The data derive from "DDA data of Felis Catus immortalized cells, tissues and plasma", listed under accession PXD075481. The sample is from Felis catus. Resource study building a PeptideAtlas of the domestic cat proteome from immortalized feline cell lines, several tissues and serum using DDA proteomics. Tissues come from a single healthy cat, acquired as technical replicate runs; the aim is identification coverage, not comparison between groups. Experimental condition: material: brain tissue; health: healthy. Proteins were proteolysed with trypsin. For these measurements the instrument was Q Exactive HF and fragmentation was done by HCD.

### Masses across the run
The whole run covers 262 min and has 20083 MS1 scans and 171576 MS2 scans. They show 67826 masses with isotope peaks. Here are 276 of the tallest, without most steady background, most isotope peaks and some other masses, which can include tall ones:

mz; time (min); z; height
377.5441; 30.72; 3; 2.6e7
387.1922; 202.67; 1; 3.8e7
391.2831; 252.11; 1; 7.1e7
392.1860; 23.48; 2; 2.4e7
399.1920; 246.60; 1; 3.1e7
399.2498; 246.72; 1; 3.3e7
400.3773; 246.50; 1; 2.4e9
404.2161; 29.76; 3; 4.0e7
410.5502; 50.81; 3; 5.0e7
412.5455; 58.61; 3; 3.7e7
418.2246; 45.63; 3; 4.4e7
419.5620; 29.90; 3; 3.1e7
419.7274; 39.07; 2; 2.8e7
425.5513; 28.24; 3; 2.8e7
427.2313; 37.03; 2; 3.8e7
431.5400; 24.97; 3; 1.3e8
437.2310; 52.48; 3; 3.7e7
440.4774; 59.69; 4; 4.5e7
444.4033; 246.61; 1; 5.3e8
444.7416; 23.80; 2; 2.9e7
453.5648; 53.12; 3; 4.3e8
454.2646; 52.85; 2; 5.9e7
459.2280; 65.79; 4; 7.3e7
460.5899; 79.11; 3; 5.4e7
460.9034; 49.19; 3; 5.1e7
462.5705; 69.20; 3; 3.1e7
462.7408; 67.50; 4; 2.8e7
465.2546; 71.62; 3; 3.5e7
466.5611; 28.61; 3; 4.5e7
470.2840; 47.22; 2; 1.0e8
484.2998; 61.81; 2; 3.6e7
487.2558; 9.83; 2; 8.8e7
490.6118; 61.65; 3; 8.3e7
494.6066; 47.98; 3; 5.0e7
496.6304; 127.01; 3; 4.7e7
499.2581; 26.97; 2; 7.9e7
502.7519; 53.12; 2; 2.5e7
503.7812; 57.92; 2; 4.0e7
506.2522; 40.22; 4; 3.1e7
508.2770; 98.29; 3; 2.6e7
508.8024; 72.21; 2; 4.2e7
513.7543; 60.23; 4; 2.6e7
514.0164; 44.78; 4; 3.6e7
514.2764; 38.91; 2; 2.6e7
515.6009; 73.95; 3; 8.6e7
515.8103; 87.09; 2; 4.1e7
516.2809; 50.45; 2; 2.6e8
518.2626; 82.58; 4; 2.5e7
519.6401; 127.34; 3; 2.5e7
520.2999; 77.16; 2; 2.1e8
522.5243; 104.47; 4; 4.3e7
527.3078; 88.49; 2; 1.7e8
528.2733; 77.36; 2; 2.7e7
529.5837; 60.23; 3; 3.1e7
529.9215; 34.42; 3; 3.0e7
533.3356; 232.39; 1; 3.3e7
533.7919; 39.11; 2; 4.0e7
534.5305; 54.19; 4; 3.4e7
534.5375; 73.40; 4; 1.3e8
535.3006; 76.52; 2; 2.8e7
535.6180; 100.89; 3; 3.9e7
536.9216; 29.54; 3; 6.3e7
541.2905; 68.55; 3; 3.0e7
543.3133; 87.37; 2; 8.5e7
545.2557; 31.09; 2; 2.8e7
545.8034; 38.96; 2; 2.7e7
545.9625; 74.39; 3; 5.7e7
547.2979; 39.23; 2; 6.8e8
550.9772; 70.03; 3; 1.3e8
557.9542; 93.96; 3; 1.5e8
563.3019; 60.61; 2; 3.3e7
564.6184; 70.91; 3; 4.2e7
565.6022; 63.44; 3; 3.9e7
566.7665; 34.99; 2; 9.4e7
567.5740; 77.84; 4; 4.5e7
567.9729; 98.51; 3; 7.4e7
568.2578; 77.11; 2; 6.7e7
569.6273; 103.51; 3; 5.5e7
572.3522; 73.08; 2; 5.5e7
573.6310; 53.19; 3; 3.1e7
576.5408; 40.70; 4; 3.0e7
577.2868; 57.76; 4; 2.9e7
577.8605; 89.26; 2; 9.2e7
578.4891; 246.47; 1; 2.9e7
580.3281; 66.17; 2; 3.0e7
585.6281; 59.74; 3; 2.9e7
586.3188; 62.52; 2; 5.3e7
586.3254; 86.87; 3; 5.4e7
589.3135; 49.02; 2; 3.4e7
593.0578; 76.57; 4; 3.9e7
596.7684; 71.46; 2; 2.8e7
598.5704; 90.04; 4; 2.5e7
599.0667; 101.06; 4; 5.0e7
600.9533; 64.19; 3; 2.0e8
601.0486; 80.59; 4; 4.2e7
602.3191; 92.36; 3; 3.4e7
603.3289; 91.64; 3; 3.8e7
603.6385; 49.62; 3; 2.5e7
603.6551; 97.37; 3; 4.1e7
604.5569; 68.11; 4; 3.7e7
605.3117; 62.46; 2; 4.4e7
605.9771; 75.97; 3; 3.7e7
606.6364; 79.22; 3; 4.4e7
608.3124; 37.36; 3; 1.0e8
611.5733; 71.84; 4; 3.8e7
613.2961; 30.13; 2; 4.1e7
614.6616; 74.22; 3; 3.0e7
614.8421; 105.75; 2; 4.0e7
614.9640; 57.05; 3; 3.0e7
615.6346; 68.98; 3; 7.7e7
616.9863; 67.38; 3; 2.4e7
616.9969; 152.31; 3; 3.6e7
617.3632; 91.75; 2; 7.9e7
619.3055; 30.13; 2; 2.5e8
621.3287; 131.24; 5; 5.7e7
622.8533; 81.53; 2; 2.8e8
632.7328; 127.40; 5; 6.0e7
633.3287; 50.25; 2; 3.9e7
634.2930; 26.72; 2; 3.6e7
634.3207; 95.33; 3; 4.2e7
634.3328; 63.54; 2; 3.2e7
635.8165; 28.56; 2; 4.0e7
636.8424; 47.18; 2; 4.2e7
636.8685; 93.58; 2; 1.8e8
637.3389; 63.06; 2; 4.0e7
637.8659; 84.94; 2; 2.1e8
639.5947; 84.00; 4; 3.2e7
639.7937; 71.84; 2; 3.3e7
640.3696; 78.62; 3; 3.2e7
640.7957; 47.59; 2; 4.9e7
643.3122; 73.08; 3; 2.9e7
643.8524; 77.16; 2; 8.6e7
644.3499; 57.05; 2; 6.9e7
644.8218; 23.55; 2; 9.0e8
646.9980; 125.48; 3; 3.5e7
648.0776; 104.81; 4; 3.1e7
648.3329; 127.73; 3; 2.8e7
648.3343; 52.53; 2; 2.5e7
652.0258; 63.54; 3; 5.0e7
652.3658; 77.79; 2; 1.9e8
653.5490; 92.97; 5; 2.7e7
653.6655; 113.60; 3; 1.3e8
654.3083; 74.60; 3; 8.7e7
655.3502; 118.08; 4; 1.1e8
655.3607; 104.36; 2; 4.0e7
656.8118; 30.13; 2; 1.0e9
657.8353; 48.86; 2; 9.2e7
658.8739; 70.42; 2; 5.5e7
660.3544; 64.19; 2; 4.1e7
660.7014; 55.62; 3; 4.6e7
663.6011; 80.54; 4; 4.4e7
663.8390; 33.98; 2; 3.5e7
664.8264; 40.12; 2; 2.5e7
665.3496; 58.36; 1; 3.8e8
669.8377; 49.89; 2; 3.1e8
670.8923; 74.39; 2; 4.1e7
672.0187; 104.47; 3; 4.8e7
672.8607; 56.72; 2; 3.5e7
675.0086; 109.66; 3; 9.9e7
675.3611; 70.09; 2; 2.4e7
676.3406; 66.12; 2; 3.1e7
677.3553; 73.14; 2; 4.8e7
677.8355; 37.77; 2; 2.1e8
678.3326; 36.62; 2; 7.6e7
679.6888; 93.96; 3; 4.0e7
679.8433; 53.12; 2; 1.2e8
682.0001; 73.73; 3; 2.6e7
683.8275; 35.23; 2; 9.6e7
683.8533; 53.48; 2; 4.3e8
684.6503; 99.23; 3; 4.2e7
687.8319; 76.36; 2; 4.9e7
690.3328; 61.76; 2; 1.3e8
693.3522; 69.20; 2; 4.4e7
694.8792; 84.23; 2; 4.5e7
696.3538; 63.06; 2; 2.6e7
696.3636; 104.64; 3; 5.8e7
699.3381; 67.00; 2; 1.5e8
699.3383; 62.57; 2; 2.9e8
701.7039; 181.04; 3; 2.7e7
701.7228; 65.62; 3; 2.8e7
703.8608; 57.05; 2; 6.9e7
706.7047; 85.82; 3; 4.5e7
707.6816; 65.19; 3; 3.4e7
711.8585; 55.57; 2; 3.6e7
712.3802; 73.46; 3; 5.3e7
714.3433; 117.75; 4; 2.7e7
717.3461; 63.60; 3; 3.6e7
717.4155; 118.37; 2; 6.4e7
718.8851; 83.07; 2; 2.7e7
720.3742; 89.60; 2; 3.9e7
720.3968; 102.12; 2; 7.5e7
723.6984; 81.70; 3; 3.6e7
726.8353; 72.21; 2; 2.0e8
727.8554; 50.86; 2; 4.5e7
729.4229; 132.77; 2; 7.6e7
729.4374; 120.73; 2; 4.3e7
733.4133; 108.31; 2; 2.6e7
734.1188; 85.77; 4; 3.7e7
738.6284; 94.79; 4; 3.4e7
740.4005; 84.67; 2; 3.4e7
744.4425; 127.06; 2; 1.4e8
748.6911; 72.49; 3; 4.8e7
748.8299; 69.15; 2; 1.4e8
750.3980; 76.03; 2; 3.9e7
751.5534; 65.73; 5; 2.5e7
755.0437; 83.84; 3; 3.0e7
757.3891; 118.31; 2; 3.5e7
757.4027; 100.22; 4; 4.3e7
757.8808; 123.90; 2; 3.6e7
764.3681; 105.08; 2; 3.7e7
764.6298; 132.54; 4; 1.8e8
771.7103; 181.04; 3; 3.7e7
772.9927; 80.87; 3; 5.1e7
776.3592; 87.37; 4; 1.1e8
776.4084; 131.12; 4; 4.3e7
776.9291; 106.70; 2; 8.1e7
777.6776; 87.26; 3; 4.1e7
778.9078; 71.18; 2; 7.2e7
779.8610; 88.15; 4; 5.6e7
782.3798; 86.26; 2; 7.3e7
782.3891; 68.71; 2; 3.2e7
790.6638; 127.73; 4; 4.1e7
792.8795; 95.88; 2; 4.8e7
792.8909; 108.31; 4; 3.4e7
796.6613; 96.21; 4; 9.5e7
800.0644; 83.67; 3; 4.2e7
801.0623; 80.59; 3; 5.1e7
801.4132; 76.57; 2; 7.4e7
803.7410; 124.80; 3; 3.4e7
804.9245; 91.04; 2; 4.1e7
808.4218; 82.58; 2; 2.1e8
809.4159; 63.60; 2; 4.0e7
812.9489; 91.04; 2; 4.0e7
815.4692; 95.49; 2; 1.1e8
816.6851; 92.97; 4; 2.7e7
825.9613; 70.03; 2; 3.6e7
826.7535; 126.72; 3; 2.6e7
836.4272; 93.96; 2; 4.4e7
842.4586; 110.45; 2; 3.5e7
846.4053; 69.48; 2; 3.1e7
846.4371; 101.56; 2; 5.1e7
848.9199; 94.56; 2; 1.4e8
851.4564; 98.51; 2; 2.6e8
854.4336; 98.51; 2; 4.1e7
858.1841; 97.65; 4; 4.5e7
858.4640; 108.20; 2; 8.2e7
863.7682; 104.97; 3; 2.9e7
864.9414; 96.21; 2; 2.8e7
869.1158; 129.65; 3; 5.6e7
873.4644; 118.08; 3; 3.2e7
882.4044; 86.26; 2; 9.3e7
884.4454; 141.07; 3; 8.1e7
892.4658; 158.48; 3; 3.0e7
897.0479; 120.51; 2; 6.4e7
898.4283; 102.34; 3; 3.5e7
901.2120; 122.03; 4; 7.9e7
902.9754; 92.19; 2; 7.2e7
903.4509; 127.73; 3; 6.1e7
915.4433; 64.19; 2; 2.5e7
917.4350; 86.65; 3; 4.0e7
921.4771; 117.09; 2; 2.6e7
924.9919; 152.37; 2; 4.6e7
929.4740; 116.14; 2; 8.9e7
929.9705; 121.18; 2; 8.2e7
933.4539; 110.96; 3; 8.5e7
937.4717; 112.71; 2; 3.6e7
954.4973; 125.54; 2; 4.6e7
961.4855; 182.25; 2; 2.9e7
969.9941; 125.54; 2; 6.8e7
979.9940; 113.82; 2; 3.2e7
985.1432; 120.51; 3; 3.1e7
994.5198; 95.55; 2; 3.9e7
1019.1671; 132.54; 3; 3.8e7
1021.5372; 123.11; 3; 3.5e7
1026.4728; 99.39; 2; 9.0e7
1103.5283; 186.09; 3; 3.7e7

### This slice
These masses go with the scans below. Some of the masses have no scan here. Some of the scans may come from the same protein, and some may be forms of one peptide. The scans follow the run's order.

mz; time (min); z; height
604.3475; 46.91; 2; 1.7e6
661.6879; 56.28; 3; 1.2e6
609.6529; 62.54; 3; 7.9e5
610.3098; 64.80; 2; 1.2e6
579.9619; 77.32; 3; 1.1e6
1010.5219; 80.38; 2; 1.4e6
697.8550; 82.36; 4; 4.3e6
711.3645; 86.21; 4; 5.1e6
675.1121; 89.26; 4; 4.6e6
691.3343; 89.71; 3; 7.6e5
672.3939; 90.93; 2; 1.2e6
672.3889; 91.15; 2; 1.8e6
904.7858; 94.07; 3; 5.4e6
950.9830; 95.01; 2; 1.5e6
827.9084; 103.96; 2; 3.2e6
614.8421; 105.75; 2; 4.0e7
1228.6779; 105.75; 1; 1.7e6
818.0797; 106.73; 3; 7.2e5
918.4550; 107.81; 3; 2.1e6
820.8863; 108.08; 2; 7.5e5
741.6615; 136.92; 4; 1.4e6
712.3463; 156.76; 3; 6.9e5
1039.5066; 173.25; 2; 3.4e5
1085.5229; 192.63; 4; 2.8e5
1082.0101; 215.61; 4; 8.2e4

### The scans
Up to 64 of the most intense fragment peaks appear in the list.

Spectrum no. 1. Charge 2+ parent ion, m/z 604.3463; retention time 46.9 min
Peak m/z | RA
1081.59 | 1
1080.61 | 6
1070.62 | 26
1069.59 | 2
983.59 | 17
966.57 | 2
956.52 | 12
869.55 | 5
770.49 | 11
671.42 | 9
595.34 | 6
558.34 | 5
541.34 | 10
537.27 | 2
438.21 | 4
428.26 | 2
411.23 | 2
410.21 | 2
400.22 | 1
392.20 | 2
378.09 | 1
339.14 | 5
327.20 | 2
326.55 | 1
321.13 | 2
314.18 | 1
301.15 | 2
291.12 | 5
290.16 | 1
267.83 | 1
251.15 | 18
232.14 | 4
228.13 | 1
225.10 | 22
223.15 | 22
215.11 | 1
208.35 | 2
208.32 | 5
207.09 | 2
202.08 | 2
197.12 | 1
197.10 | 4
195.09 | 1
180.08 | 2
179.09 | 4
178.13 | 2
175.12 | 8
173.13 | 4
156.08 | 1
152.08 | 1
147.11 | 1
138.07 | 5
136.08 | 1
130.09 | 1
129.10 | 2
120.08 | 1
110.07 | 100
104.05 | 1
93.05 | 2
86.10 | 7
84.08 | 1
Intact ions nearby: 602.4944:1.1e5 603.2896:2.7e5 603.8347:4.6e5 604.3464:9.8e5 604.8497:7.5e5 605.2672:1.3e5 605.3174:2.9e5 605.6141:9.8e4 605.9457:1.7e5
Interpreted peaks: [(175.12, "y1 +R"), (232.14, "y2 +G"), (558.34, "y5 +NLV"), (671.42, "y6 +I"), (770.49, "y7 +V"), (869.55, "y8 +V"), (983.59, "y9 +N"), (1070.62, "y10 +S"), (225.10, "b2 +HS"), (339.14, "b3 +N"), (438.21, "b4 +V"), (537.27, "b5 +V"), (215.11, "y2-17"), (314.18, "y3-17"), (966.57, "y9-17"), (207.09, "b2-18"), (321.13, "b3-18"), (197.10, "a2"), (410.21, "a4"), (595.34, "p-18^2"), (202.08, "SN internal"), (228.13, "IN internal"), (301.15, "SNV internal"), (327.20, "VIN internal"), (400.22, "SNVV internal"), (86.10, "L/I immonium"), (110.07, "H immonium")]
Hits:
1) HSNVVINLVGR (confidence 99%)
Source protein: NADH dehydrogenase [ubiquinone] 1 alpha subcomplex subunit 9, mitochondrial (NDUFA9, A0ABI7ZGA4)

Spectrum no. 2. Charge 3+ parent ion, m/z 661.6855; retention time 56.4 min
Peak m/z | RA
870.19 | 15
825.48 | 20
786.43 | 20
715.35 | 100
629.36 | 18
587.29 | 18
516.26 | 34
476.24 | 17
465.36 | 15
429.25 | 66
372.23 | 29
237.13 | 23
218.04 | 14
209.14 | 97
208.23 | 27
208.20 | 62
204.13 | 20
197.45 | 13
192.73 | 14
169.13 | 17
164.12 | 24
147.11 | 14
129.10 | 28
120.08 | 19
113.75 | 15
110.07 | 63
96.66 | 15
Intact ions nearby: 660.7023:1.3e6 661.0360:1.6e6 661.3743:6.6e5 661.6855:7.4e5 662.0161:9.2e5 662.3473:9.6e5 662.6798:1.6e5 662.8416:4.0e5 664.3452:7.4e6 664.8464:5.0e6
Interpreted peaks: [(147.11, "y1 +K"), (204.13, "y2 +G"), (372.23, "y4 +PA"), (429.25, "y5 +G"), (629.36, "y7 +SI"), (825.48, "y9 +PV"), (516.26, "b4"), (587.29, "b5 +A"), (715.35, "b6 +Q"), (129.10, "y1-18")]
Hits:
1) RMLDAQVQTDPVSIGPAGK (confidence 99%)
Source protein: Brain enriched myelin associated protein 1 (BCAS1, A0ABI7WJK9)

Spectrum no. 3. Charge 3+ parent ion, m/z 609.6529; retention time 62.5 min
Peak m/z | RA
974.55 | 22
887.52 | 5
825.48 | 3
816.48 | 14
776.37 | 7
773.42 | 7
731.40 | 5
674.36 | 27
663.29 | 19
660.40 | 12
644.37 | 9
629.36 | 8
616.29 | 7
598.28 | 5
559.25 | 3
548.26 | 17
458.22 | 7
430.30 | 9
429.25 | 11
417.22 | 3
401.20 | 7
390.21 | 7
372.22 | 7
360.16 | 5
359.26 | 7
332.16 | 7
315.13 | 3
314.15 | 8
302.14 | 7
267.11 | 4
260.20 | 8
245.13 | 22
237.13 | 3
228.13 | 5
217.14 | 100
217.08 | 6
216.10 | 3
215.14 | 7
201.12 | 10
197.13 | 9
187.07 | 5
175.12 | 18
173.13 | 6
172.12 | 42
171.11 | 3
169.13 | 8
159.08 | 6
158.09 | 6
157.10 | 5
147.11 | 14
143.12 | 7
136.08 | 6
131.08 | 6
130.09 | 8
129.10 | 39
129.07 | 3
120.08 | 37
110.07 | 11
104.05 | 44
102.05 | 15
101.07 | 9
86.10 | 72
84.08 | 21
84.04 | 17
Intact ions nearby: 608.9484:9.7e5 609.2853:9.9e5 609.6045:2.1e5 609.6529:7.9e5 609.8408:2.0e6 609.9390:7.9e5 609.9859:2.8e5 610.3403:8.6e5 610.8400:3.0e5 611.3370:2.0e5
Relative to scan 2, this peptide measures about 156.10 Da lighter. Recurring here: that scan's y1, y4, y5, y7 and y9. Shifted by that mass: scan 2's b4 to 360.16 (b3 here), b6 to 559.25 (b5 here).
Interpreted peaks: [(147.11, "y1 +K"), (372.22, "y4 +PAG"), (429.25, "y5 +G"), (629.36, "y7 +SI"), (825.48, "y9 +PV"), (245.13, "b2 +ML"), (360.16, "b3 +D"), (559.25, "b5 +AQ"), (129.10, "y1-18"), (130.09, "y1-17"), (217.14, "a2"), (332.16, "a3"), (315.13, "DAQ internal"), (84.04, "Q-17 immonium"), (84.08, "K-17 immonium"), (86.10, "L/I immonium"), (101.07, "Q immonium"), (104.05, "M immonium")]
Hits:
1) MLDAQVQTDPVSIGPAGK (confidence 90%)
Source protein: Brain enriched myelin associated protein 1 (BCAS1, A0ABI7WJK9)
Likely also present: TDKTMTELEIDMNQR, 3+, precursor 608.95. Ions: y1 175.12, b2 217.08, y3 417.22, y4 548.26, y5 663.29, y6 776.37

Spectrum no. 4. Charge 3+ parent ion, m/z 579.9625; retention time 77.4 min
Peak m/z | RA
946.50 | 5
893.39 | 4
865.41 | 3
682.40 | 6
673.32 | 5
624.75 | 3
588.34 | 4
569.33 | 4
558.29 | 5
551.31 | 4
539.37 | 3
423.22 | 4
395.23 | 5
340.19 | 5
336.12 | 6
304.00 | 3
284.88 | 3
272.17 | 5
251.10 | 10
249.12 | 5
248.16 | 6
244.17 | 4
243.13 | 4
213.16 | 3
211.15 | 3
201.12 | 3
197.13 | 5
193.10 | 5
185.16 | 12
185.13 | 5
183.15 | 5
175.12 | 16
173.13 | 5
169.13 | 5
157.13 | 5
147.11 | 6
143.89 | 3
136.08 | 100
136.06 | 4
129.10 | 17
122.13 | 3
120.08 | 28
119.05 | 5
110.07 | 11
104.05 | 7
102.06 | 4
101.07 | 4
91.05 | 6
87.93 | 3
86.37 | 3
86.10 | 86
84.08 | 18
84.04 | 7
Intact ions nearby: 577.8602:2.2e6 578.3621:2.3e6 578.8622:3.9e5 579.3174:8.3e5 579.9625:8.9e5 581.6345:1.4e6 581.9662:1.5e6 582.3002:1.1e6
Interpreted peaks: [(147.11, "y1 +K"), (248.16, "y2 +T"), (395.23, "y3 +F"), (558.29, "y4 +Y"), (673.32, "y5 +D"), (893.39, "y7 +GY"), (569.33, "b5"), (682.40, "b6 +L"), (129.10, "y1-18"), (551.31, "b5-18"), (243.13, "LE internal"), (249.12, "FT internal"), (336.12, "GYD internal"), (84.04, "E-18 immonium"), (84.08, "K-17 immonium"), (86.10, "L/I immonium"), (102.06, "E immonium"), (120.08, "F immonium"), (136.08, "Y immonium")]
Hits:
1) KPLETLYGYDYFTK (confidence 99%)
Source protein: AB hydrolase-1 domain-containing protein (BPHL, A0ABI7ZMW6)

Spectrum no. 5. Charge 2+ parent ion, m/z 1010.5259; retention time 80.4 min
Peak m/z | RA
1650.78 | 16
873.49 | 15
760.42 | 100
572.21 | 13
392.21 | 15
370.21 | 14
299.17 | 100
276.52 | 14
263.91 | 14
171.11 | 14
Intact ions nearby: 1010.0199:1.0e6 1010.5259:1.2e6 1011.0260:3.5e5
Interpreted peaks: [(392.21, "y4"), (760.42, "y8"), (873.49, "y9 +L"), (171.11, "b2 +AV"), (299.17, "b3 +Q")]
Hits:
1) AVQLMASSN[Deamidated]GSVLPSALSASK via the M+1 peak (confidence 80%)
2) AVQLMASSNGSVLPSALSASK via the M+2 peak (confidence 10%)
Either deamidation, or the instrument picked a heavier isotope.
Source protein: BAR/IMD domain-containing adapter protein 2 (BAIAP2, A0ABI7ZSN9)

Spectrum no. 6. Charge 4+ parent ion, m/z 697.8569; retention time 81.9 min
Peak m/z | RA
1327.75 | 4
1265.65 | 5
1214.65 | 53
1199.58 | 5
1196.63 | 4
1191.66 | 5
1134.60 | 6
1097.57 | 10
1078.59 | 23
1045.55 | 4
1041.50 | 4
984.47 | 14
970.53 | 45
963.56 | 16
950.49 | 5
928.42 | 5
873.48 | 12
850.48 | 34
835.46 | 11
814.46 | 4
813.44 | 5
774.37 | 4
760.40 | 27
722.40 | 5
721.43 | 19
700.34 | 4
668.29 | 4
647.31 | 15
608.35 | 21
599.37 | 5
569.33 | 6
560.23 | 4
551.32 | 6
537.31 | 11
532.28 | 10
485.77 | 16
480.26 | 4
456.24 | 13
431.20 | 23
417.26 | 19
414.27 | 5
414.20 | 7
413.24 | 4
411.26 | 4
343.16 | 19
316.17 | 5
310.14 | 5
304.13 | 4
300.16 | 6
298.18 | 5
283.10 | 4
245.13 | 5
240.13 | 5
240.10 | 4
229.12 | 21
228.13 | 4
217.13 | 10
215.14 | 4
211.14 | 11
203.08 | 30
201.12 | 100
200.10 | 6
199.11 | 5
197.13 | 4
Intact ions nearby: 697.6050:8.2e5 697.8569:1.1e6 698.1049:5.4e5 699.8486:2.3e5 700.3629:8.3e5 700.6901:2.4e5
Interpreted peaks: [(417.26, "y3 +KNR"), (532.28, "y4 +D"), (647.31, "y5 +D"), (760.40, "y6 +I"), (873.48, "y7 +I"), (970.53, "y8 +P"), (485.77, "y8^2"), (1214.65, "y10 +PF"), (1327.75, "y11 +L"), (229.12, "b2 +DI"), (343.16, "b3 +N"), (414.20, "b4 +A"), (1196.63, "y10-18"), (1097.57, "y19-17^2"), (560.23, "b5-17"), (201.12, "a2"), (199.11, "PT internal"), (211.14, "LP internal"), (217.13, "PF-28 internal"), (228.13, "IN internal"), (245.13, "PF internal"), (456.24, "PTEK internal")]
Hits:
1) DINAYNGQEPTEKLPFPIIDDKNR via the M+1 peak (confidence 65%)
2) DINAYN[Deamidated]GQEPTEKLPFPIIDDKNR (confidence 20%)
Either deamidation, or the instrument picked a heavier isotope.
Source protein: Peroxiredoxin-6 (PRDX6, A0ABI7WDJ7)

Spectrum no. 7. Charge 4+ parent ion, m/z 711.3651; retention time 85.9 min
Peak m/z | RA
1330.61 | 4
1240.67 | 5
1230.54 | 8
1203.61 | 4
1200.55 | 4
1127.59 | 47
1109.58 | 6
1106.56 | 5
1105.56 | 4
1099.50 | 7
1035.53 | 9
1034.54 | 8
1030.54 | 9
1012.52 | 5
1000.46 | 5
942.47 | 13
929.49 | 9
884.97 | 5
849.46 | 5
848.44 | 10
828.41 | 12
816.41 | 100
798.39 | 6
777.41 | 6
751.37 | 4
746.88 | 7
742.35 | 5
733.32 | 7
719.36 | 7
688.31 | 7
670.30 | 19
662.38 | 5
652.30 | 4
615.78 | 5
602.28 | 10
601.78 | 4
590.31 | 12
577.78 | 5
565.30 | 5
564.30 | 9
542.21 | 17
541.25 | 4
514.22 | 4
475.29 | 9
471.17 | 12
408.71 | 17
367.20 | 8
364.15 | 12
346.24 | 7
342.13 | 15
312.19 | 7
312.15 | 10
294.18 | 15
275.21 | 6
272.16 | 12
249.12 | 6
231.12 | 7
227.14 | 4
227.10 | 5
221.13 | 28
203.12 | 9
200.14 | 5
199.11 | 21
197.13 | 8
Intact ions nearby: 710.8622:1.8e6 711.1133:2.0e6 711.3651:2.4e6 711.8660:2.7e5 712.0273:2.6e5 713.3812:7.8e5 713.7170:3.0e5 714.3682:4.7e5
Interpreted peaks: [(275.21, "y2 +KK"), (346.24, "y3 +A"), (475.29, "y4 +E"), (590.31, "y5 +D"), (719.36, "y6 +E"), (816.41, "y7 +P"), (408.71, "y7^2"), (929.49, "y8 +I"), (1030.54, "y9 +T"), (1127.59, "y10 +P"), (564.30, "y10^2"), (1240.67, "y11 +L"), (272.16, "b3 +VAT"), (1012.52, "b9"), (798.39, "y7-18"), (1109.58, "y10-18"), (565.30, "b6-18"), (742.35, "b14-18^2"), (197.13, "PV internal"), (199.11, "TP internal"), (200.14, "AK internal"), (203.12, "VM-28 internal"), (227.10, "PE internal"), (231.12, "VM internal"), (294.18, "LPT-18 internal"), (312.15, "PVD internal"), (312.19, "LPT internal"), (342.13, "PED internal"), (471.17, "PEDE internal"), (542.21, "PEDEA internal"), (670.30, "PEDEAK internal")]
Hits:
1) VATPVDWKDGDSVMVLPTIPEDEAKK via the M+2 peak (confidence 99%)
Source protein: Peroxiredoxin-6 (PRDX6, A0ABI7WDJ7)

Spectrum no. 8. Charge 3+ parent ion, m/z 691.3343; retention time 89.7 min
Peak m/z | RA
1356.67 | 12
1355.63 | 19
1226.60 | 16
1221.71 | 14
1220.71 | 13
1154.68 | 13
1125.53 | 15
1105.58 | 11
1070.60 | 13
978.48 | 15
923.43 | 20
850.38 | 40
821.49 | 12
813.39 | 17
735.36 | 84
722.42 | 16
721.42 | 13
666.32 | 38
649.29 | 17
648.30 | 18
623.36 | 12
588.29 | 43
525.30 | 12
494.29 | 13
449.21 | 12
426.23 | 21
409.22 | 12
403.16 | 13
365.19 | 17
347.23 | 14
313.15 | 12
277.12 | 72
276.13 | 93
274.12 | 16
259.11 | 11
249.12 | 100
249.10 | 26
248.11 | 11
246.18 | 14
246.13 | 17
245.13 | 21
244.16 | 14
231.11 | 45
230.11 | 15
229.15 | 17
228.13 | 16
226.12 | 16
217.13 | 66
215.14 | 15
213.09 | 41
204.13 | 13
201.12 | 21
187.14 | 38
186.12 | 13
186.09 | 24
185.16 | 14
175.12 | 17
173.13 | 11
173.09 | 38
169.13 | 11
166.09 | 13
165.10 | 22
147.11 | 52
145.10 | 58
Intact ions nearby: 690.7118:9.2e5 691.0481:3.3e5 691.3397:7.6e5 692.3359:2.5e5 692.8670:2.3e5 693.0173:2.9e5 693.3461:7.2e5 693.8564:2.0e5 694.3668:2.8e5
Interpreted peaks: [(175.12, "y1 +R"), (246.13, "y4^2 +QMG"), (588.29, "y5 +P"), (735.36, "y6 +F"), (850.38, "y7 +D"), (978.48, "y8 +K"), (1125.53, "y9 +F"), (1226.60, "y10 +T"), (1355.63, "y11 +E"), (173.09, "b2 +TA"), (230.11, "b3 +G"), (313.15, "b4-18"), (426.23, "b5-18"), (145.10, "a2"), (403.16, "C[Carbamidomethyl]LE internal")]
Hits:
1) TAGTIC[Carbamidomethyl]LETFKDFPQMGR (confidence 99%)
Source protein: Tr-type G domain-containing protein (GSPT1, A0ABI7W9G8)

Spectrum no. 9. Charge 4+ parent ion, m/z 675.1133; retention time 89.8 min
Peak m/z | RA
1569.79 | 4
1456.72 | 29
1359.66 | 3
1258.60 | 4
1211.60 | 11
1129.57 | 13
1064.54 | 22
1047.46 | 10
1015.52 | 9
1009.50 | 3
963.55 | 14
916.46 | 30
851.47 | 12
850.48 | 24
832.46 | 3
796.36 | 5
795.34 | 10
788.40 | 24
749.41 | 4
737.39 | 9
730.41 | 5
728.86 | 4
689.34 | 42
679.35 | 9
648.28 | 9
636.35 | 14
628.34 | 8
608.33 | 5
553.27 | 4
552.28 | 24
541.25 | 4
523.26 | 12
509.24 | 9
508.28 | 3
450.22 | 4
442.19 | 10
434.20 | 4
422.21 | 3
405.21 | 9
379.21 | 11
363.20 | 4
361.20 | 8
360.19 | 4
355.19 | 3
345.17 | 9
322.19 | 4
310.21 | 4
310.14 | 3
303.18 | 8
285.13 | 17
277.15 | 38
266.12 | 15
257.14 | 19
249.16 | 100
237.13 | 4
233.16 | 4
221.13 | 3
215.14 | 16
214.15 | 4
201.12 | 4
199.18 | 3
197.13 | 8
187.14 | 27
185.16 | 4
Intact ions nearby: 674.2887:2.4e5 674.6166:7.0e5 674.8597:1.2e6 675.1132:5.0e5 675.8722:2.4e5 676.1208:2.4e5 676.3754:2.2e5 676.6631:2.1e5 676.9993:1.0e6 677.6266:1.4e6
Interpreted peaks: [(405.21, "y3 +TER"), (552.28, "y4 +F"), (689.34, "y5 +H"), (345.17, "y5^2"), (788.40, "y6 +V"), (916.46, "y7 +Q"), (1015.52, "y8 +V"), (508.28, "y8^2"), (1129.57, "y9 +N"), (1258.60, "y10 +E"), (1359.66, "y11 +T"), (1456.72, "y12 +P"), (728.86, "y12^2"), (1569.79, "y13 +I"), (277.15, "b2 +IY"), (450.22, "y7-17^2"), (249.16, "a2"), (187.14, "IT-28 internal"), (197.13, "IT-18 internal"), (215.14, "IT internal"), (237.13, "VH internal"), (257.14, "HF-28 internal"), (266.12, "HQ internal"), (285.13, "HF internal"), (379.21, "HQI internal"), (422.21, "GVHQ internal"), (442.19, "PTEN internal")]
Hits:
1) IYITLTGVHQIPTENVQVHFTER via the M+2 peak (confidence 98%)
Source protein: Calcyclin-binding protein (CACYBP, A0ABI7WHB6)

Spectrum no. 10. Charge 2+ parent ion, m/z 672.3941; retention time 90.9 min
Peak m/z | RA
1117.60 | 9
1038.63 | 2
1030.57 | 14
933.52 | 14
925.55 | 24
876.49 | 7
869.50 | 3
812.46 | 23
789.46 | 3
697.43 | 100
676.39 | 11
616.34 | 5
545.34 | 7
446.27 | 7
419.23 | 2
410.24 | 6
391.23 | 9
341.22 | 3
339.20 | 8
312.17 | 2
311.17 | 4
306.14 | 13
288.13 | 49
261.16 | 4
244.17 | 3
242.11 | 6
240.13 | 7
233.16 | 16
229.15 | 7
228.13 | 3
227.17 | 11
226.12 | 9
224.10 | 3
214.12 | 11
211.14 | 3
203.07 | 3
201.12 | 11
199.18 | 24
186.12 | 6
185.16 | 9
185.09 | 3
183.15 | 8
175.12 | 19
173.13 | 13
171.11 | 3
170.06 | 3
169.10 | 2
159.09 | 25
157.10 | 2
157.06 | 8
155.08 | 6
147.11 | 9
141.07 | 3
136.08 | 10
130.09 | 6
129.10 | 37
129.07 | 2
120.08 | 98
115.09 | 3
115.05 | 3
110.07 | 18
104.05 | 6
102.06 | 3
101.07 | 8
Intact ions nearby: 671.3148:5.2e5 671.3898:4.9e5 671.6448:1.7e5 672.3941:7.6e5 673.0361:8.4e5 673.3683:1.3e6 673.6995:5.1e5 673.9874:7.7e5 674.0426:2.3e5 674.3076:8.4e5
Interpreted peaks: [(175.12, "y1 +R"), (446.27, "y4 +LSA"), (545.34, "y5 +V"), (676.39, "y6 +M"), (789.46, "y7 +L"), (876.49, "y8 +S"), (933.52, "y9 +G"), (1030.57, "y10 +P"), (1117.60, "y11 +S"), (227.17, "b2 +LL"), (199.18, "a2"), (104.05, "M immonium")]
Hits:
1) LLSPGSLMVLSAR (confidence 99%)
Source protein: Sepiapterin reductase (SPR, A0ABI7XKL8)

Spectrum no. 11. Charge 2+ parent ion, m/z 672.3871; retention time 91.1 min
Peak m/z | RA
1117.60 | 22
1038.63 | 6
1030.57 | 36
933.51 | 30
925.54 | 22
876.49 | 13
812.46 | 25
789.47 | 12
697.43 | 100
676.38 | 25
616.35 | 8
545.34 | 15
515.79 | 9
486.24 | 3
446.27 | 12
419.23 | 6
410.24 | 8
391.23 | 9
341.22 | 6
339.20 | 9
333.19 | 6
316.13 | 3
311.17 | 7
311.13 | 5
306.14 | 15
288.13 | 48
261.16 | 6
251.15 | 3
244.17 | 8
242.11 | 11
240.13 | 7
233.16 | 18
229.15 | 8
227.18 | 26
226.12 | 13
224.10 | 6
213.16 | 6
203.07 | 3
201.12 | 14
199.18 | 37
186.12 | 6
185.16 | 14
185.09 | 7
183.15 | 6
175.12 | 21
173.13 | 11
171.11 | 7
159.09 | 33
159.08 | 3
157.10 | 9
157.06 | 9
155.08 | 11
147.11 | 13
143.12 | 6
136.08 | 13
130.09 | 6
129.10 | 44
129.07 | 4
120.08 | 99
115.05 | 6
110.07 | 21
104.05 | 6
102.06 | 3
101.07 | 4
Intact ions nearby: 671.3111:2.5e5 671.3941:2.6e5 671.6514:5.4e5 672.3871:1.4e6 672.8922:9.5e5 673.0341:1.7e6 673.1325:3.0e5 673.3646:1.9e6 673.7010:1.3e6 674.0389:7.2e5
Same precursor as scan 10 and at about the same time. Recurring here: that scan's y4, y5, y6, y7, y8, y9, y10 and y11.
Interpreted peaks: [(175.12, "y1 +R"), (333.19, "y3 +SA"), (446.27, "y4 +L"), (545.34, "y5 +V"), (676.38, "y6 +M"), (789.47, "y7 +L"), (876.49, "y8 +S"), (933.51, "y9 +G"), (1030.57, "y10 +P"), (515.79, "y10^2"), (1117.60, "y11 +S"), (227.18, "b2 +LL"), (199.18, "a2"), (224.10, "SPG-18 internal"), (242.11, "SPG internal"), (104.05, "M immonium")]
Hits:
1) LLSPGSLMVLSAR (confidence 99%)
Source protein: Sepiapterin reductase (SPR, A0ABI7XKL8)

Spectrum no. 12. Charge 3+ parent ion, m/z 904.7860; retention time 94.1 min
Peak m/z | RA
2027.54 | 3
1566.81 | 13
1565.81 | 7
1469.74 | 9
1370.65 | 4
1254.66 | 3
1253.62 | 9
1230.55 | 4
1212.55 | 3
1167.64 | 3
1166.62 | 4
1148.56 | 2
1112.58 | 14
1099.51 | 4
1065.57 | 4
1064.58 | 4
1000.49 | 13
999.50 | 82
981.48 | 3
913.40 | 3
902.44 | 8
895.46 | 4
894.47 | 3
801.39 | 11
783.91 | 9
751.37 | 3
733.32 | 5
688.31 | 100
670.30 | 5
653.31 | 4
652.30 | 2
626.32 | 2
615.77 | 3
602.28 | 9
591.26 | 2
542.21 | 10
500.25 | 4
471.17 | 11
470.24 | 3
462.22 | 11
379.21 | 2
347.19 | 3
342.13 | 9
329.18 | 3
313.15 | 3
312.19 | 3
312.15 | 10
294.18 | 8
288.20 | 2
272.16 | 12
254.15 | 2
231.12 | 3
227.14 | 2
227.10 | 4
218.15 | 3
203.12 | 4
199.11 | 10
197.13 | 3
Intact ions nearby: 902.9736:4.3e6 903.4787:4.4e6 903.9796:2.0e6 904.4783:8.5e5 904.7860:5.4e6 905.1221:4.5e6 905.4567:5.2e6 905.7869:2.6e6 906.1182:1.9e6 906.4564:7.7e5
Interpreted peaks: [(218.15, "y2 +AK"), (347.19, "y3 +E"), (462.22, "y4 +D"), (591.26, "y5 +E"), (688.31, "y6 +P"), (801.39, "y7 +I"), (902.44, "y8 +T"), (999.50, "y9 +P"), (500.25, "y9^2"), (1112.58, "y10 +L"), (272.16, "b3 +VAT"), (1370.65, "b13"), (751.37, "b14^2 +M"), (329.18, "y3-18"), (670.30, "y6-18"), (981.48, "y9-18"), (254.15, "b3-18"), (197.13, "PV internal"), (199.11, "TP internal"), (203.12, "VM-28 internal"), (227.10, "PE internal"), (231.12, "VM internal"), (294.18, "LPT-18 internal"), (312.15, "PVD internal"), (312.19, "LPT internal"), (342.13, "PED internal"), (471.17, "PEDE internal"), (542.21, "PEDEA internal"), (653.31, "PTIPED internal")]
Hits:
1) VATPVDWKDGDSVMVLPTIPEDEAK (confidence 99%)
Source protein: Peroxiredoxin-6 (PRDX6, A0ABI7WDJ7)

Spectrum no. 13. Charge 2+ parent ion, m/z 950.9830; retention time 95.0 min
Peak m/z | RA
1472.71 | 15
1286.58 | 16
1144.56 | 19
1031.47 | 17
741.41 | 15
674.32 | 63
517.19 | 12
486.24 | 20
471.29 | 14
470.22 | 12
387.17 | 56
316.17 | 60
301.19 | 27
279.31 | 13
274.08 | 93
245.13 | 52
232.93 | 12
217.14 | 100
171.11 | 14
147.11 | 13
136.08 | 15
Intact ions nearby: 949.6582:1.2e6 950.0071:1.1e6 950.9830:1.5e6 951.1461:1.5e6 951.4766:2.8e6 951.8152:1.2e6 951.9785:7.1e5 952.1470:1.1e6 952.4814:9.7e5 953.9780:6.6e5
Interpreted peaks: [(147.11, "y1 +K"), (741.41, "y6"), (1286.58, "y11"), (1472.71, "y13 +SV"), (245.13, "b2 +MI"), (316.17, "b3 +A"), (217.14, "a2")]
Hits:
1) MIALSVDSVEDHLAWSK (confidence 90%)
Source protein: Peroxiredoxin-6 (PRDX6, A0ABI7WDJ7)

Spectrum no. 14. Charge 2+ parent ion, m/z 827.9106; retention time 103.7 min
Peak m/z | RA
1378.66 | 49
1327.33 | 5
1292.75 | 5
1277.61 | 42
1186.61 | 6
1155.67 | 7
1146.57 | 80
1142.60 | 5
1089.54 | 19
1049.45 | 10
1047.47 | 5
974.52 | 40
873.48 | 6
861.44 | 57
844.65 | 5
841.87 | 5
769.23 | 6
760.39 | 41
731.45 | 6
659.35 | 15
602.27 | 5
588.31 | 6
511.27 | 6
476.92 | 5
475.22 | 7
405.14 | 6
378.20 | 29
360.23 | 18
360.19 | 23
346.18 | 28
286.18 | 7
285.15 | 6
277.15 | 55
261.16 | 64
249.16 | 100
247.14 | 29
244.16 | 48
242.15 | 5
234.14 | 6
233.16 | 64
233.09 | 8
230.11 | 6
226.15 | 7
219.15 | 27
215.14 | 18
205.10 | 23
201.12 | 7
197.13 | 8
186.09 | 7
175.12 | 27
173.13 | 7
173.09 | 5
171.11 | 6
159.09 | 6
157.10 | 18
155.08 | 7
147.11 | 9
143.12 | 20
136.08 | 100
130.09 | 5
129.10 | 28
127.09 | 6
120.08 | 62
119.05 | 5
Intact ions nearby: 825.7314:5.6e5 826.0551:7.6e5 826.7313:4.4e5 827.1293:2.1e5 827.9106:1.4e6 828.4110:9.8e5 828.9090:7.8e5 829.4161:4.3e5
Interpreted peaks: [(175.12, "y1 +R"), (346.18, "y3 +GN"), (475.22, "y4 +E"), (588.31, "y5 +L"), (659.35, "y6 +A"), (760.39, "y7 +T"), (861.44, "y8 +T"), (974.52, "y9 +L"), (1089.54, "y10 +D"), (1146.57, "y11 +G"), (1277.61, "y12 +M"), (1378.66, "y13 +T"), (277.15, "b2 +YL"), (378.20, "b3 +T"), (360.19, "b3-18"), (249.16, "a2"), (155.08, "TA-18 internal"), (173.09, "TA internal"), (197.13, "LT-18 internal"), (205.10, "TM-28 internal"), (215.14, "LT internal"), (233.09, "TM internal"), (405.14, "TMGD internal"), (136.08, "Y immonium")]
Hits:
1) YLTMGDLTTALEGNR (confidence 99%)
Source protein: Branched-chain-amino-acid aminotransferase (BCAT1, A0ABI7XPE7)

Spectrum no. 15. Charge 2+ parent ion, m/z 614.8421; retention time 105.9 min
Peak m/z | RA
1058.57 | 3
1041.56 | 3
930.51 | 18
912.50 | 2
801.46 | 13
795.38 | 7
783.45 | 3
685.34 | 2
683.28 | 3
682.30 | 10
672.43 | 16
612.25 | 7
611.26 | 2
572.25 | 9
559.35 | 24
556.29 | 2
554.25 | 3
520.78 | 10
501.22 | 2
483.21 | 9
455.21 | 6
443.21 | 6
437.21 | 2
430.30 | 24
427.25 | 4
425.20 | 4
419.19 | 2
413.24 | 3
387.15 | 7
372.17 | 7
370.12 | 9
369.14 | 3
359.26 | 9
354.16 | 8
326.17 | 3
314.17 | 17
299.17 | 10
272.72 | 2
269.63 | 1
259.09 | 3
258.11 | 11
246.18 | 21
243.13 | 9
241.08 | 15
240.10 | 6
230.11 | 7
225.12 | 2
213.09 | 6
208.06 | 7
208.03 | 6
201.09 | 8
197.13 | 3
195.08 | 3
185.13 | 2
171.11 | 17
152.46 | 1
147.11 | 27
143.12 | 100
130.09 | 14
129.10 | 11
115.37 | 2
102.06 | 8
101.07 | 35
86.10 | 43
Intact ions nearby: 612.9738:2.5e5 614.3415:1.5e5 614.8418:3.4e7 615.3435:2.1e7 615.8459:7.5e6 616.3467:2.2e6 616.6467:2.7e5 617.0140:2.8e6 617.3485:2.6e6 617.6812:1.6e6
Interpreted peaks: [(147.11, "y1 +K"), (246.18, "y2 +V"), (359.26, "y3 +L"), (430.30, "y4 +A"), (559.35, "y5 +E"), (672.43, "y6 +I"), (801.46, "y7 +E"), (930.51, "y8 +E"), (1058.57, "y9 +Q"), (171.11, "b2 +GI"), (299.17, "b3 +Q"), (129.10, "y1-18"), (130.09, "y1-17"), (783.45, "y7-18"), (912.50, "y8-18"), (1041.56, "y9-17"), (520.78, "y9-18^2"), (143.12, "a2"), (185.13, "AL internal"), (201.09, "EA internal"), (225.12, "EI-18 internal"), (230.11, "QE-28 internal"), (240.10, "QE-18 internal"), (241.08, "EE-18 internal"), (243.13, "EI internal"), (258.11, "QE internal"), (259.09, "EE internal"), (314.17, "IEA internal"), (354.16, "EEI-18 internal"), (369.14, "QEE-18 internal"), (372.17, "EEI internal"), (387.15, "QEE internal"), (413.24, "EALV internal"), (427.25, "IEAL internal"), (443.21, "EIEA internal"), (501.22, "EEIE internal"), (86.10, "L/I immonium"), (101.07, "Q immonium"), (102.06, "E immonium")]
Hits:
1) GIQEEIEALVK (confidence 99%)
Source protein: Dihydropyrimidinase-related protein 2 (DPYSL2, A0ABI7XY36)

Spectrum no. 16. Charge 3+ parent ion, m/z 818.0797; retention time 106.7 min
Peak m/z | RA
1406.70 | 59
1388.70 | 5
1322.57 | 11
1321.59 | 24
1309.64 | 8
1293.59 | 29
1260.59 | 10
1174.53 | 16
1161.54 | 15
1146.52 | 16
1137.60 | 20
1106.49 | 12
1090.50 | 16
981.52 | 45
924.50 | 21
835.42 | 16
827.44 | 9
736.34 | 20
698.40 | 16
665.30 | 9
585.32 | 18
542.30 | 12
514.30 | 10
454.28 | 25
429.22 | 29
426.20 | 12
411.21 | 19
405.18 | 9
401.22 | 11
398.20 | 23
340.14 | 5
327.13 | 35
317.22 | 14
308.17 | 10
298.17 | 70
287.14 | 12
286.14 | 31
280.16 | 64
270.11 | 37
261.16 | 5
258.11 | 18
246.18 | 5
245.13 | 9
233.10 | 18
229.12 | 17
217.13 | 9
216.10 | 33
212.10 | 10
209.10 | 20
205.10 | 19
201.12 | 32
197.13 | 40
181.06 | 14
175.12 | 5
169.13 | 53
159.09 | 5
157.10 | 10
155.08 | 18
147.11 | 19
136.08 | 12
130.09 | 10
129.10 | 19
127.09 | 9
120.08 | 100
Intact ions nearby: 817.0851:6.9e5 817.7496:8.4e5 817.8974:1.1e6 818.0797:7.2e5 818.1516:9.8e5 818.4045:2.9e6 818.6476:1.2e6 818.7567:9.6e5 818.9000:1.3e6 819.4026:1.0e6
Interpreted peaks: [(147.11, "y1 +K"), (246.18, "y2 +V"), (317.22, "y3 +A"), (454.28, "y4 +H"), (585.32, "y5 +M"), (698.40, "y6 +L"), (827.44, "y7 +E"), (924.50, "y8 +P"), (981.52, "y9 +G"), (1137.60, "y11 +GV"), (1309.64, "y13 +GD"), (1406.70, "y14 +P"), (229.12, "b2 +VE"), (286.14, "b3 +G"), (129.10, "y1-18"), (130.09, "y1-17"), (1388.70, "y14-18"), (201.12, "a2"), (258.11, "EGA internal"), (270.11, "PGD internal"), (280.16, "PVT-18 internal"), (298.17, "PVT internal"), (308.17, "HAV internal"), (327.13, "PGDG internal"), (340.14, "MHA internal"), (405.18, "EGAF internal"), (426.20, "PGDGV internal"), (429.22, "PVTM internal"), (542.30, "PVTML internal"), (120.08, "F immonium")]
Hits:
1) VEGAFPVTMLPGDGVGPELMHAVK via the M+1 peak (confidence 90%)
Source protein: Isocitrate dehydrogenase [NAD] subunit, mitochondrial (IDH3B, A0ABI7Z059)

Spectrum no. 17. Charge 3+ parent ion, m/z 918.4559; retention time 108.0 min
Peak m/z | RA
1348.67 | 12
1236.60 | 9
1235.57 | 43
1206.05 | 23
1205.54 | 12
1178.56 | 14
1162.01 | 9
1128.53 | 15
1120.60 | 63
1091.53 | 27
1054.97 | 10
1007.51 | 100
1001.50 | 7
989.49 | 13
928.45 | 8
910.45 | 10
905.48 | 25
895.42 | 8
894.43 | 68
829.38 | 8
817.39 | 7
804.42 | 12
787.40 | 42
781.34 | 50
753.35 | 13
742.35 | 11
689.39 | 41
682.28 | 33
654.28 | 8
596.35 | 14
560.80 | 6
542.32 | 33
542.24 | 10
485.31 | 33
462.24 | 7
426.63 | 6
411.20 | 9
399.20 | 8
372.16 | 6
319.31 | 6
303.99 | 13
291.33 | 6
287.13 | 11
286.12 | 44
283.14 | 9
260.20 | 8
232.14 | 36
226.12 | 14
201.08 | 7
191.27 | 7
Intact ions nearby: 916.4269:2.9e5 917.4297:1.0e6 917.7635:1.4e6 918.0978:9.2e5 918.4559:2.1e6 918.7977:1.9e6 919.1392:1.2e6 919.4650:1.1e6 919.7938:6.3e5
Interpreted peaks: [(260.20, "y2 +IK"), (485.31, "y4 +PQ"), (542.32, "y5 +G"), (689.39, "y6 +F"), (804.42, "y7 +D"), (905.48, "y8 +T"), (1091.53, "y10 +GE"), (1178.56, "y11 +S"), (1235.57, "y12 +G"), (1348.67, "y13 +L"), (817.39, "y16^2 +PGM"), (682.28, "b7"), (781.34, "b8 +V"), (894.43, "b9 +L"), (1007.51, "b10 +L"), (1120.60, "b11 +L"), (560.80, "b11^2"), (787.40, "y7-17"), (989.49, "b10-18"), (654.28, "a7"), (753.35, "a8"), (226.12, "PQ internal"), (283.14, "GPQ internal"), (286.12, "PGM internal"), (399.20, "LPGM internal")]
Hits:
1) TGEGEHAVLLLPGMLGSGETDFGPQIK (confidence 99%)
Source protein: AB hydrolase-1 domain-containing protein (BPHL, A0ABI7ZMW6)

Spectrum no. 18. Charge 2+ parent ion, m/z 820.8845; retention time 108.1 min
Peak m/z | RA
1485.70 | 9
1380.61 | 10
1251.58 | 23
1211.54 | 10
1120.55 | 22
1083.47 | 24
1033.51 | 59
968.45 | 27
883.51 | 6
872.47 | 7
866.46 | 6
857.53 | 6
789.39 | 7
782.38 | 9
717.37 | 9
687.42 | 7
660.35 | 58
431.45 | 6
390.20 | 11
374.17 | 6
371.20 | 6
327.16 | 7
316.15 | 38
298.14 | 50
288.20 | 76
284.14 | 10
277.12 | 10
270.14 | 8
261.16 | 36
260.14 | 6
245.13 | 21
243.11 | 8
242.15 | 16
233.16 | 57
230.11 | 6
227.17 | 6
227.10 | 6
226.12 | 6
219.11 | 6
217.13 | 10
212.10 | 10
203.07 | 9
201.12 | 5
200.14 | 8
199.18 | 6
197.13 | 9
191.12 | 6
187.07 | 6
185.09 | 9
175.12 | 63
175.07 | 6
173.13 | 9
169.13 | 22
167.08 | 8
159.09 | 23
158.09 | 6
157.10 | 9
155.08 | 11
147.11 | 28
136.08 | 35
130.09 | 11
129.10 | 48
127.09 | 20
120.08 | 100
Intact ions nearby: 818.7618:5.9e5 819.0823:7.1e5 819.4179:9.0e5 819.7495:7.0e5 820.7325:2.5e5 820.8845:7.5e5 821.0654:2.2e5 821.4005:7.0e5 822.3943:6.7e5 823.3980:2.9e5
Interpreted peaks: [(175.12, "y1 +R"), (660.35, "y5"), (789.39, "y6 +E"), (1033.51, "y8 +PF"), (1120.55, "y9 +S"), (1251.58, "y10 +M"), (1380.61, "y11 +E"), (261.16, "b2 +LF"), (390.20, "b3 +E"), (158.09, "y1-17"), (233.16, "a2"), (157.10, "SP-28 internal"), (167.08, "SP-18 internal"), (185.09, "SP internal"), (217.13, "PF-28 internal"), (227.10, "EP internal"), (245.13, "PF internal"), (277.12, "FE internal"), (284.14, "PW internal"), (374.17, "PFE internal"), (120.08, "F immonium"), (159.09, "W immonium")]
Hits:
1) LFEMSPFEPWTTR (confidence 99%)
Source protein: NADH dehydrogenase [ubiquinone] 1 alpha subcomplex subunit 9, mitochondrial (NDUFA9, A0ABI7ZGA4)

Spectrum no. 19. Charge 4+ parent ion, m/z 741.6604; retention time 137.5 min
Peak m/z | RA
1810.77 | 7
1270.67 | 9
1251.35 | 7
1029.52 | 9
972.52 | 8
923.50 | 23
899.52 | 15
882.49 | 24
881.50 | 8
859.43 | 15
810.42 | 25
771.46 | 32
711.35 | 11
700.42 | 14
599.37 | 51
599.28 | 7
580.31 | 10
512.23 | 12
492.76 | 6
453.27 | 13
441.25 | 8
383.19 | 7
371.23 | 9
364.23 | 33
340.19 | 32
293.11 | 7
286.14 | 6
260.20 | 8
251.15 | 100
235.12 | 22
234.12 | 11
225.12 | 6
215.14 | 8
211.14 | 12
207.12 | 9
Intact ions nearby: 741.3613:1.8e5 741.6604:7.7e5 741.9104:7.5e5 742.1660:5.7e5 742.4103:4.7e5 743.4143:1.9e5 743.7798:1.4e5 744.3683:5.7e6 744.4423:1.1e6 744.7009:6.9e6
Interpreted peaks: [(260.20, "y2 +LK"), (700.42, "y6"), (771.46, "y7 +A"), (899.52, "y8 +Q"), (251.15, "b2 +LH"), (364.23, "b3 +I"), (580.31, "b5 +TD"), (711.35, "b6 +M"), (810.42, "b7 +V"), (923.50, "b8 +L"), (371.23, "y3-18"), (881.50, "y8-18"), (882.49, "y8-17"), (207.12, "PH-28 internal"), (211.14, "LP internal"), (215.14, "IT internal"), (235.12, "PH internal"), (286.14, "DLG internal"), (340.19, "PLE internal"), (441.25, "MVLP internal"), (453.27, "PLEL internal"), (512.23, "PGLED internal")]
Hits:
1) LHITDMVLPHLPGLEDLGIQATPLELK (confidence 90%)
Source protein: NADH dehydrogenase [ubiquinone] 1 alpha subcomplex subunit 9, mitochondrial (NDUFA9, A0ABI7ZGA4)

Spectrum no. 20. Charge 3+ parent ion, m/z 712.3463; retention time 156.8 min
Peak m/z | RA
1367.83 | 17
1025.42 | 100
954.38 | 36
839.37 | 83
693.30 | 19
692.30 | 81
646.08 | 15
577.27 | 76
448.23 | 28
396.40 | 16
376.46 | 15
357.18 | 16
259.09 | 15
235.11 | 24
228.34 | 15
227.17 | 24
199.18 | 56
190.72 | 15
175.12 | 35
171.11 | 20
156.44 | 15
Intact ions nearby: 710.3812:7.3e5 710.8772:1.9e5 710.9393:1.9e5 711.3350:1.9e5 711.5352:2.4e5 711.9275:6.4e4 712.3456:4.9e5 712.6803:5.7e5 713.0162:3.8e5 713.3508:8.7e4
Interpreted peaks: [(175.12, "y1 +R"), (448.23, "y3 +C[Carbamidomethyl]I"), (577.27, "y4 +E"), (692.30, "y5 +D"), (839.37, "y6 +F"), (954.38, "y7 +D"), (1025.42, "y8 +A"), (227.17, "b2 +IL"), (199.18, "a2"), (171.11, "AV internal"), (259.09, "EE internal"), (357.18, "LDQ internal")]
Hits:
1) ILLDQVEEAVADFDEC[Carbamidomethyl]IR (confidence 90%)
Source protein: Translocase of outer mitochondrial membrane 70 (TOMM70, A0ABI7X7H0)

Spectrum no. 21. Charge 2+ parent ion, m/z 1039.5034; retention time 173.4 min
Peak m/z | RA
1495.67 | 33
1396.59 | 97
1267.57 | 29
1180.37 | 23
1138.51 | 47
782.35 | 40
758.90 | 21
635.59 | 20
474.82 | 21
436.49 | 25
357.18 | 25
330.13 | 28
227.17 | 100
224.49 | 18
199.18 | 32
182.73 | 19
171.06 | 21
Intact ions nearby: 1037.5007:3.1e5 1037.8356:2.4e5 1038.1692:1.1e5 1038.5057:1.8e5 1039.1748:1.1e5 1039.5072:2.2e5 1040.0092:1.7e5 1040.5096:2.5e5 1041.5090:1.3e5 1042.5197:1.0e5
Interpreted peaks: [(782.35, "y6"), (1138.51, "y10"), (1267.57, "y11 +E"), (1396.59, "y12 +E"), (1495.67, "y13 +V"), (227.17, "b2 +IL"), (199.18, "a2"), (357.18, "LDQ internal")]
Hits:
1) ILLDQVEEAVADFDECIR (confidence 90%)
Source protein: Translocase of outer mitochondrial membrane 70 (TOMM70, A0ABI7X7H0)

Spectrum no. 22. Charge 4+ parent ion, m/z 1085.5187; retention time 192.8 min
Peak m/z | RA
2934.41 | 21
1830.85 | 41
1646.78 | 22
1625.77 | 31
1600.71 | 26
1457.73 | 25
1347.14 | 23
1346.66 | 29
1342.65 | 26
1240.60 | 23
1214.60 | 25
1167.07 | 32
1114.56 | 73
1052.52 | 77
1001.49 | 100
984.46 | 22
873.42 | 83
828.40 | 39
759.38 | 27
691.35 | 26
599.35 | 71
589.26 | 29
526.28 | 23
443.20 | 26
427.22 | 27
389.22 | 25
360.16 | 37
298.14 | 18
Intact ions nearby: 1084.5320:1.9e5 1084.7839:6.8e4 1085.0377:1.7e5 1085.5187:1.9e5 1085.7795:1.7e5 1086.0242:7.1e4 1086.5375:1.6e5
Interpreted peaks: [(389.22, "y3 +DVR"), (599.35, "y5 +PI"), (759.38, "y6 +C[Carbamidomethyl]"), (873.42, "y7 +N"), (1001.49, "y8 +Q"), (1114.56, "y9 +I"), (1342.65, "y11 +EV"), (1457.73, "y12 +D"), (1347.14, "y23^2"), (1646.78, "b14"), (984.46, "y8-17"), (360.16, "PDF internal")]
Hits:
1) FLGPEIFFHPEFANPDFM[Oxidation]ESISDVVDEVIQNC[Carbamidomethyl]PIDVR (confidence 90%)
Source protein: Actin related protein 3B (ACTR3B, A0ABI7VQM3)

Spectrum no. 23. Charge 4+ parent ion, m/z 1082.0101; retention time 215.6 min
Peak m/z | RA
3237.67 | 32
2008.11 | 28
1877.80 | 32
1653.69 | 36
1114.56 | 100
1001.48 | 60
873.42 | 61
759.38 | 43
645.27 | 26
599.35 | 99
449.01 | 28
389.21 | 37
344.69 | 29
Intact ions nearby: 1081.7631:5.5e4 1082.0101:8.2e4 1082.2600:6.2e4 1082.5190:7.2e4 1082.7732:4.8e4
Interpreted peaks: [(389.21, "y3 +DVR"), (599.35, "y5 +PI"), (759.38, "y6 +C[Carbamidomethyl]"), (873.42, "y7 +N"), (1001.48, "y8 +Q"), (1114.56, "y9 +I")]
Hits:
1) FLGPEIFFHPEFANPDFMESISDVVDEVIQNC[Carbamidomethyl]PIDVR via the M+2 peak (confidence 30%)
2) FLGPEIFFHPEFAN[Deamidated]PDFMESISDVVDEVIQNC[Carbamidomethyl]PIDVR via the M+1 peak (confidence 30%)
Either deamidation, or the instrument picked a heavier isotope.
Source protein: Actin related protein 3B (ACTR3B, A0ABI7VQM3), if the peptide is right

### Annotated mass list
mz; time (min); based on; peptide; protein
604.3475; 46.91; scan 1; HSNVVINLVGR; NDUFA9
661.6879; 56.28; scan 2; RMLDAQVQTDPVSIGPAGK; BCAS1
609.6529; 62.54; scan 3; MLDAQVQTDPVSIGPAGK; BCAS1
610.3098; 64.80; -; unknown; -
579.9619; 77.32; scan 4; KPLETLYGYDYFTK; BPHL
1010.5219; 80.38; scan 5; AVQLMASSN[Deamidated]GSVLPSALSASK via the M+1 peak (uncertain); BAIAP2
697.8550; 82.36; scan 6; DINAYNGQEPTEKLPFPIIDDKNR via the M+1 peak (uncertain); PRDX6
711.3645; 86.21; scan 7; VATPVDWKDGDSVMVLPTIPEDEAKK via the M+2 peak; PRDX6
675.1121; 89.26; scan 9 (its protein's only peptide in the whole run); IYITLTGVHQIPTENVQVHFTER via the M+2 peak; CACYBP (rests on one peptide)
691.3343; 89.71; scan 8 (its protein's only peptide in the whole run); TAGTIC[Carbamidomethyl]LETFKDFPQMGR; GSPT1 (rests on one peptide)
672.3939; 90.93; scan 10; LLSPGSLMVLSAR; SPR
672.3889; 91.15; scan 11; LLSPGSLMVLSAR; SPR
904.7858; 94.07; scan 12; VATPVDWKDGDSVMVLPTIPEDEAK; PRDX6
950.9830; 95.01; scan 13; MIALSVDSVEDHLAWSK; PRDX6
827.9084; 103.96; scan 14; YLTMGDLTTALEGNR; BCAT1
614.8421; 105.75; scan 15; GIQEEIEALVK; DPYSL2
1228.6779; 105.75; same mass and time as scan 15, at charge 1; GIQEEIEALVK; DPYSL2
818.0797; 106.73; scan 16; VEGAFPVTMLPGDGVGPELMHAVK via the M+1 peak; IDH3B
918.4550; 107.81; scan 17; TGEGEHAVLLLPGMLGSGETDFGPQIK; BPHL
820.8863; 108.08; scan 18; LFEMSPFEPWTTR; NDUFA9
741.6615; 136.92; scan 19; LHITDMVLPHLPGLEDLGIQATPLELK; NDUFA9
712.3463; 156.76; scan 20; ILLDQVEEAVADFDEC[Carbamidomethyl]IR; TOMM70
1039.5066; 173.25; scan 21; ILLDQVEEAVADFDECIR; TOMM70
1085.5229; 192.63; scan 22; FLGPEIFFHPEFANPDFM[Oxidation]ESISDVVDEVIQNC[Carbamidomethyl]PIDVR; ACTR3B
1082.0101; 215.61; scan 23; FLGPEIFFHPEFANPDFMESISDVVDEVIQNC[Carbamidomethyl]PIDVR via the M+2 peak (only a guess); ACTR3B, if the peptide is right

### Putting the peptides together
- Scans 1, 18 and 19: 3 peptides of NADH dehydrogenase [ubiquinone] 1 alpha subcomplex subunit 9, mitochondrial (NDUFA9, A0ABI7ZGA4). These scans cover residues 128-138, 310-322 and 328-354 of its 383 residues.
- Scans 2 and 3: 2 peptides of Brain enriched myelin associated protein 1 (BCAS1, A0ABI7WJK9). These scans cover residues 554-572 of its 574 residues.
- Scans 4 and 17: 2 peptides of AB hydrolase-1 domain-containing protein (BPHL, A0ABI7ZMW6). These scans cover residues 56-82 and 191-204 of its 291 residues.
- Scans 6, 7, 12 and 13: 4 peptides of Peroxiredoxin-6 (PRDX6, A0ABI7WDJ7). These scans cover residues 68-108 and 175-200 of its 224 residues.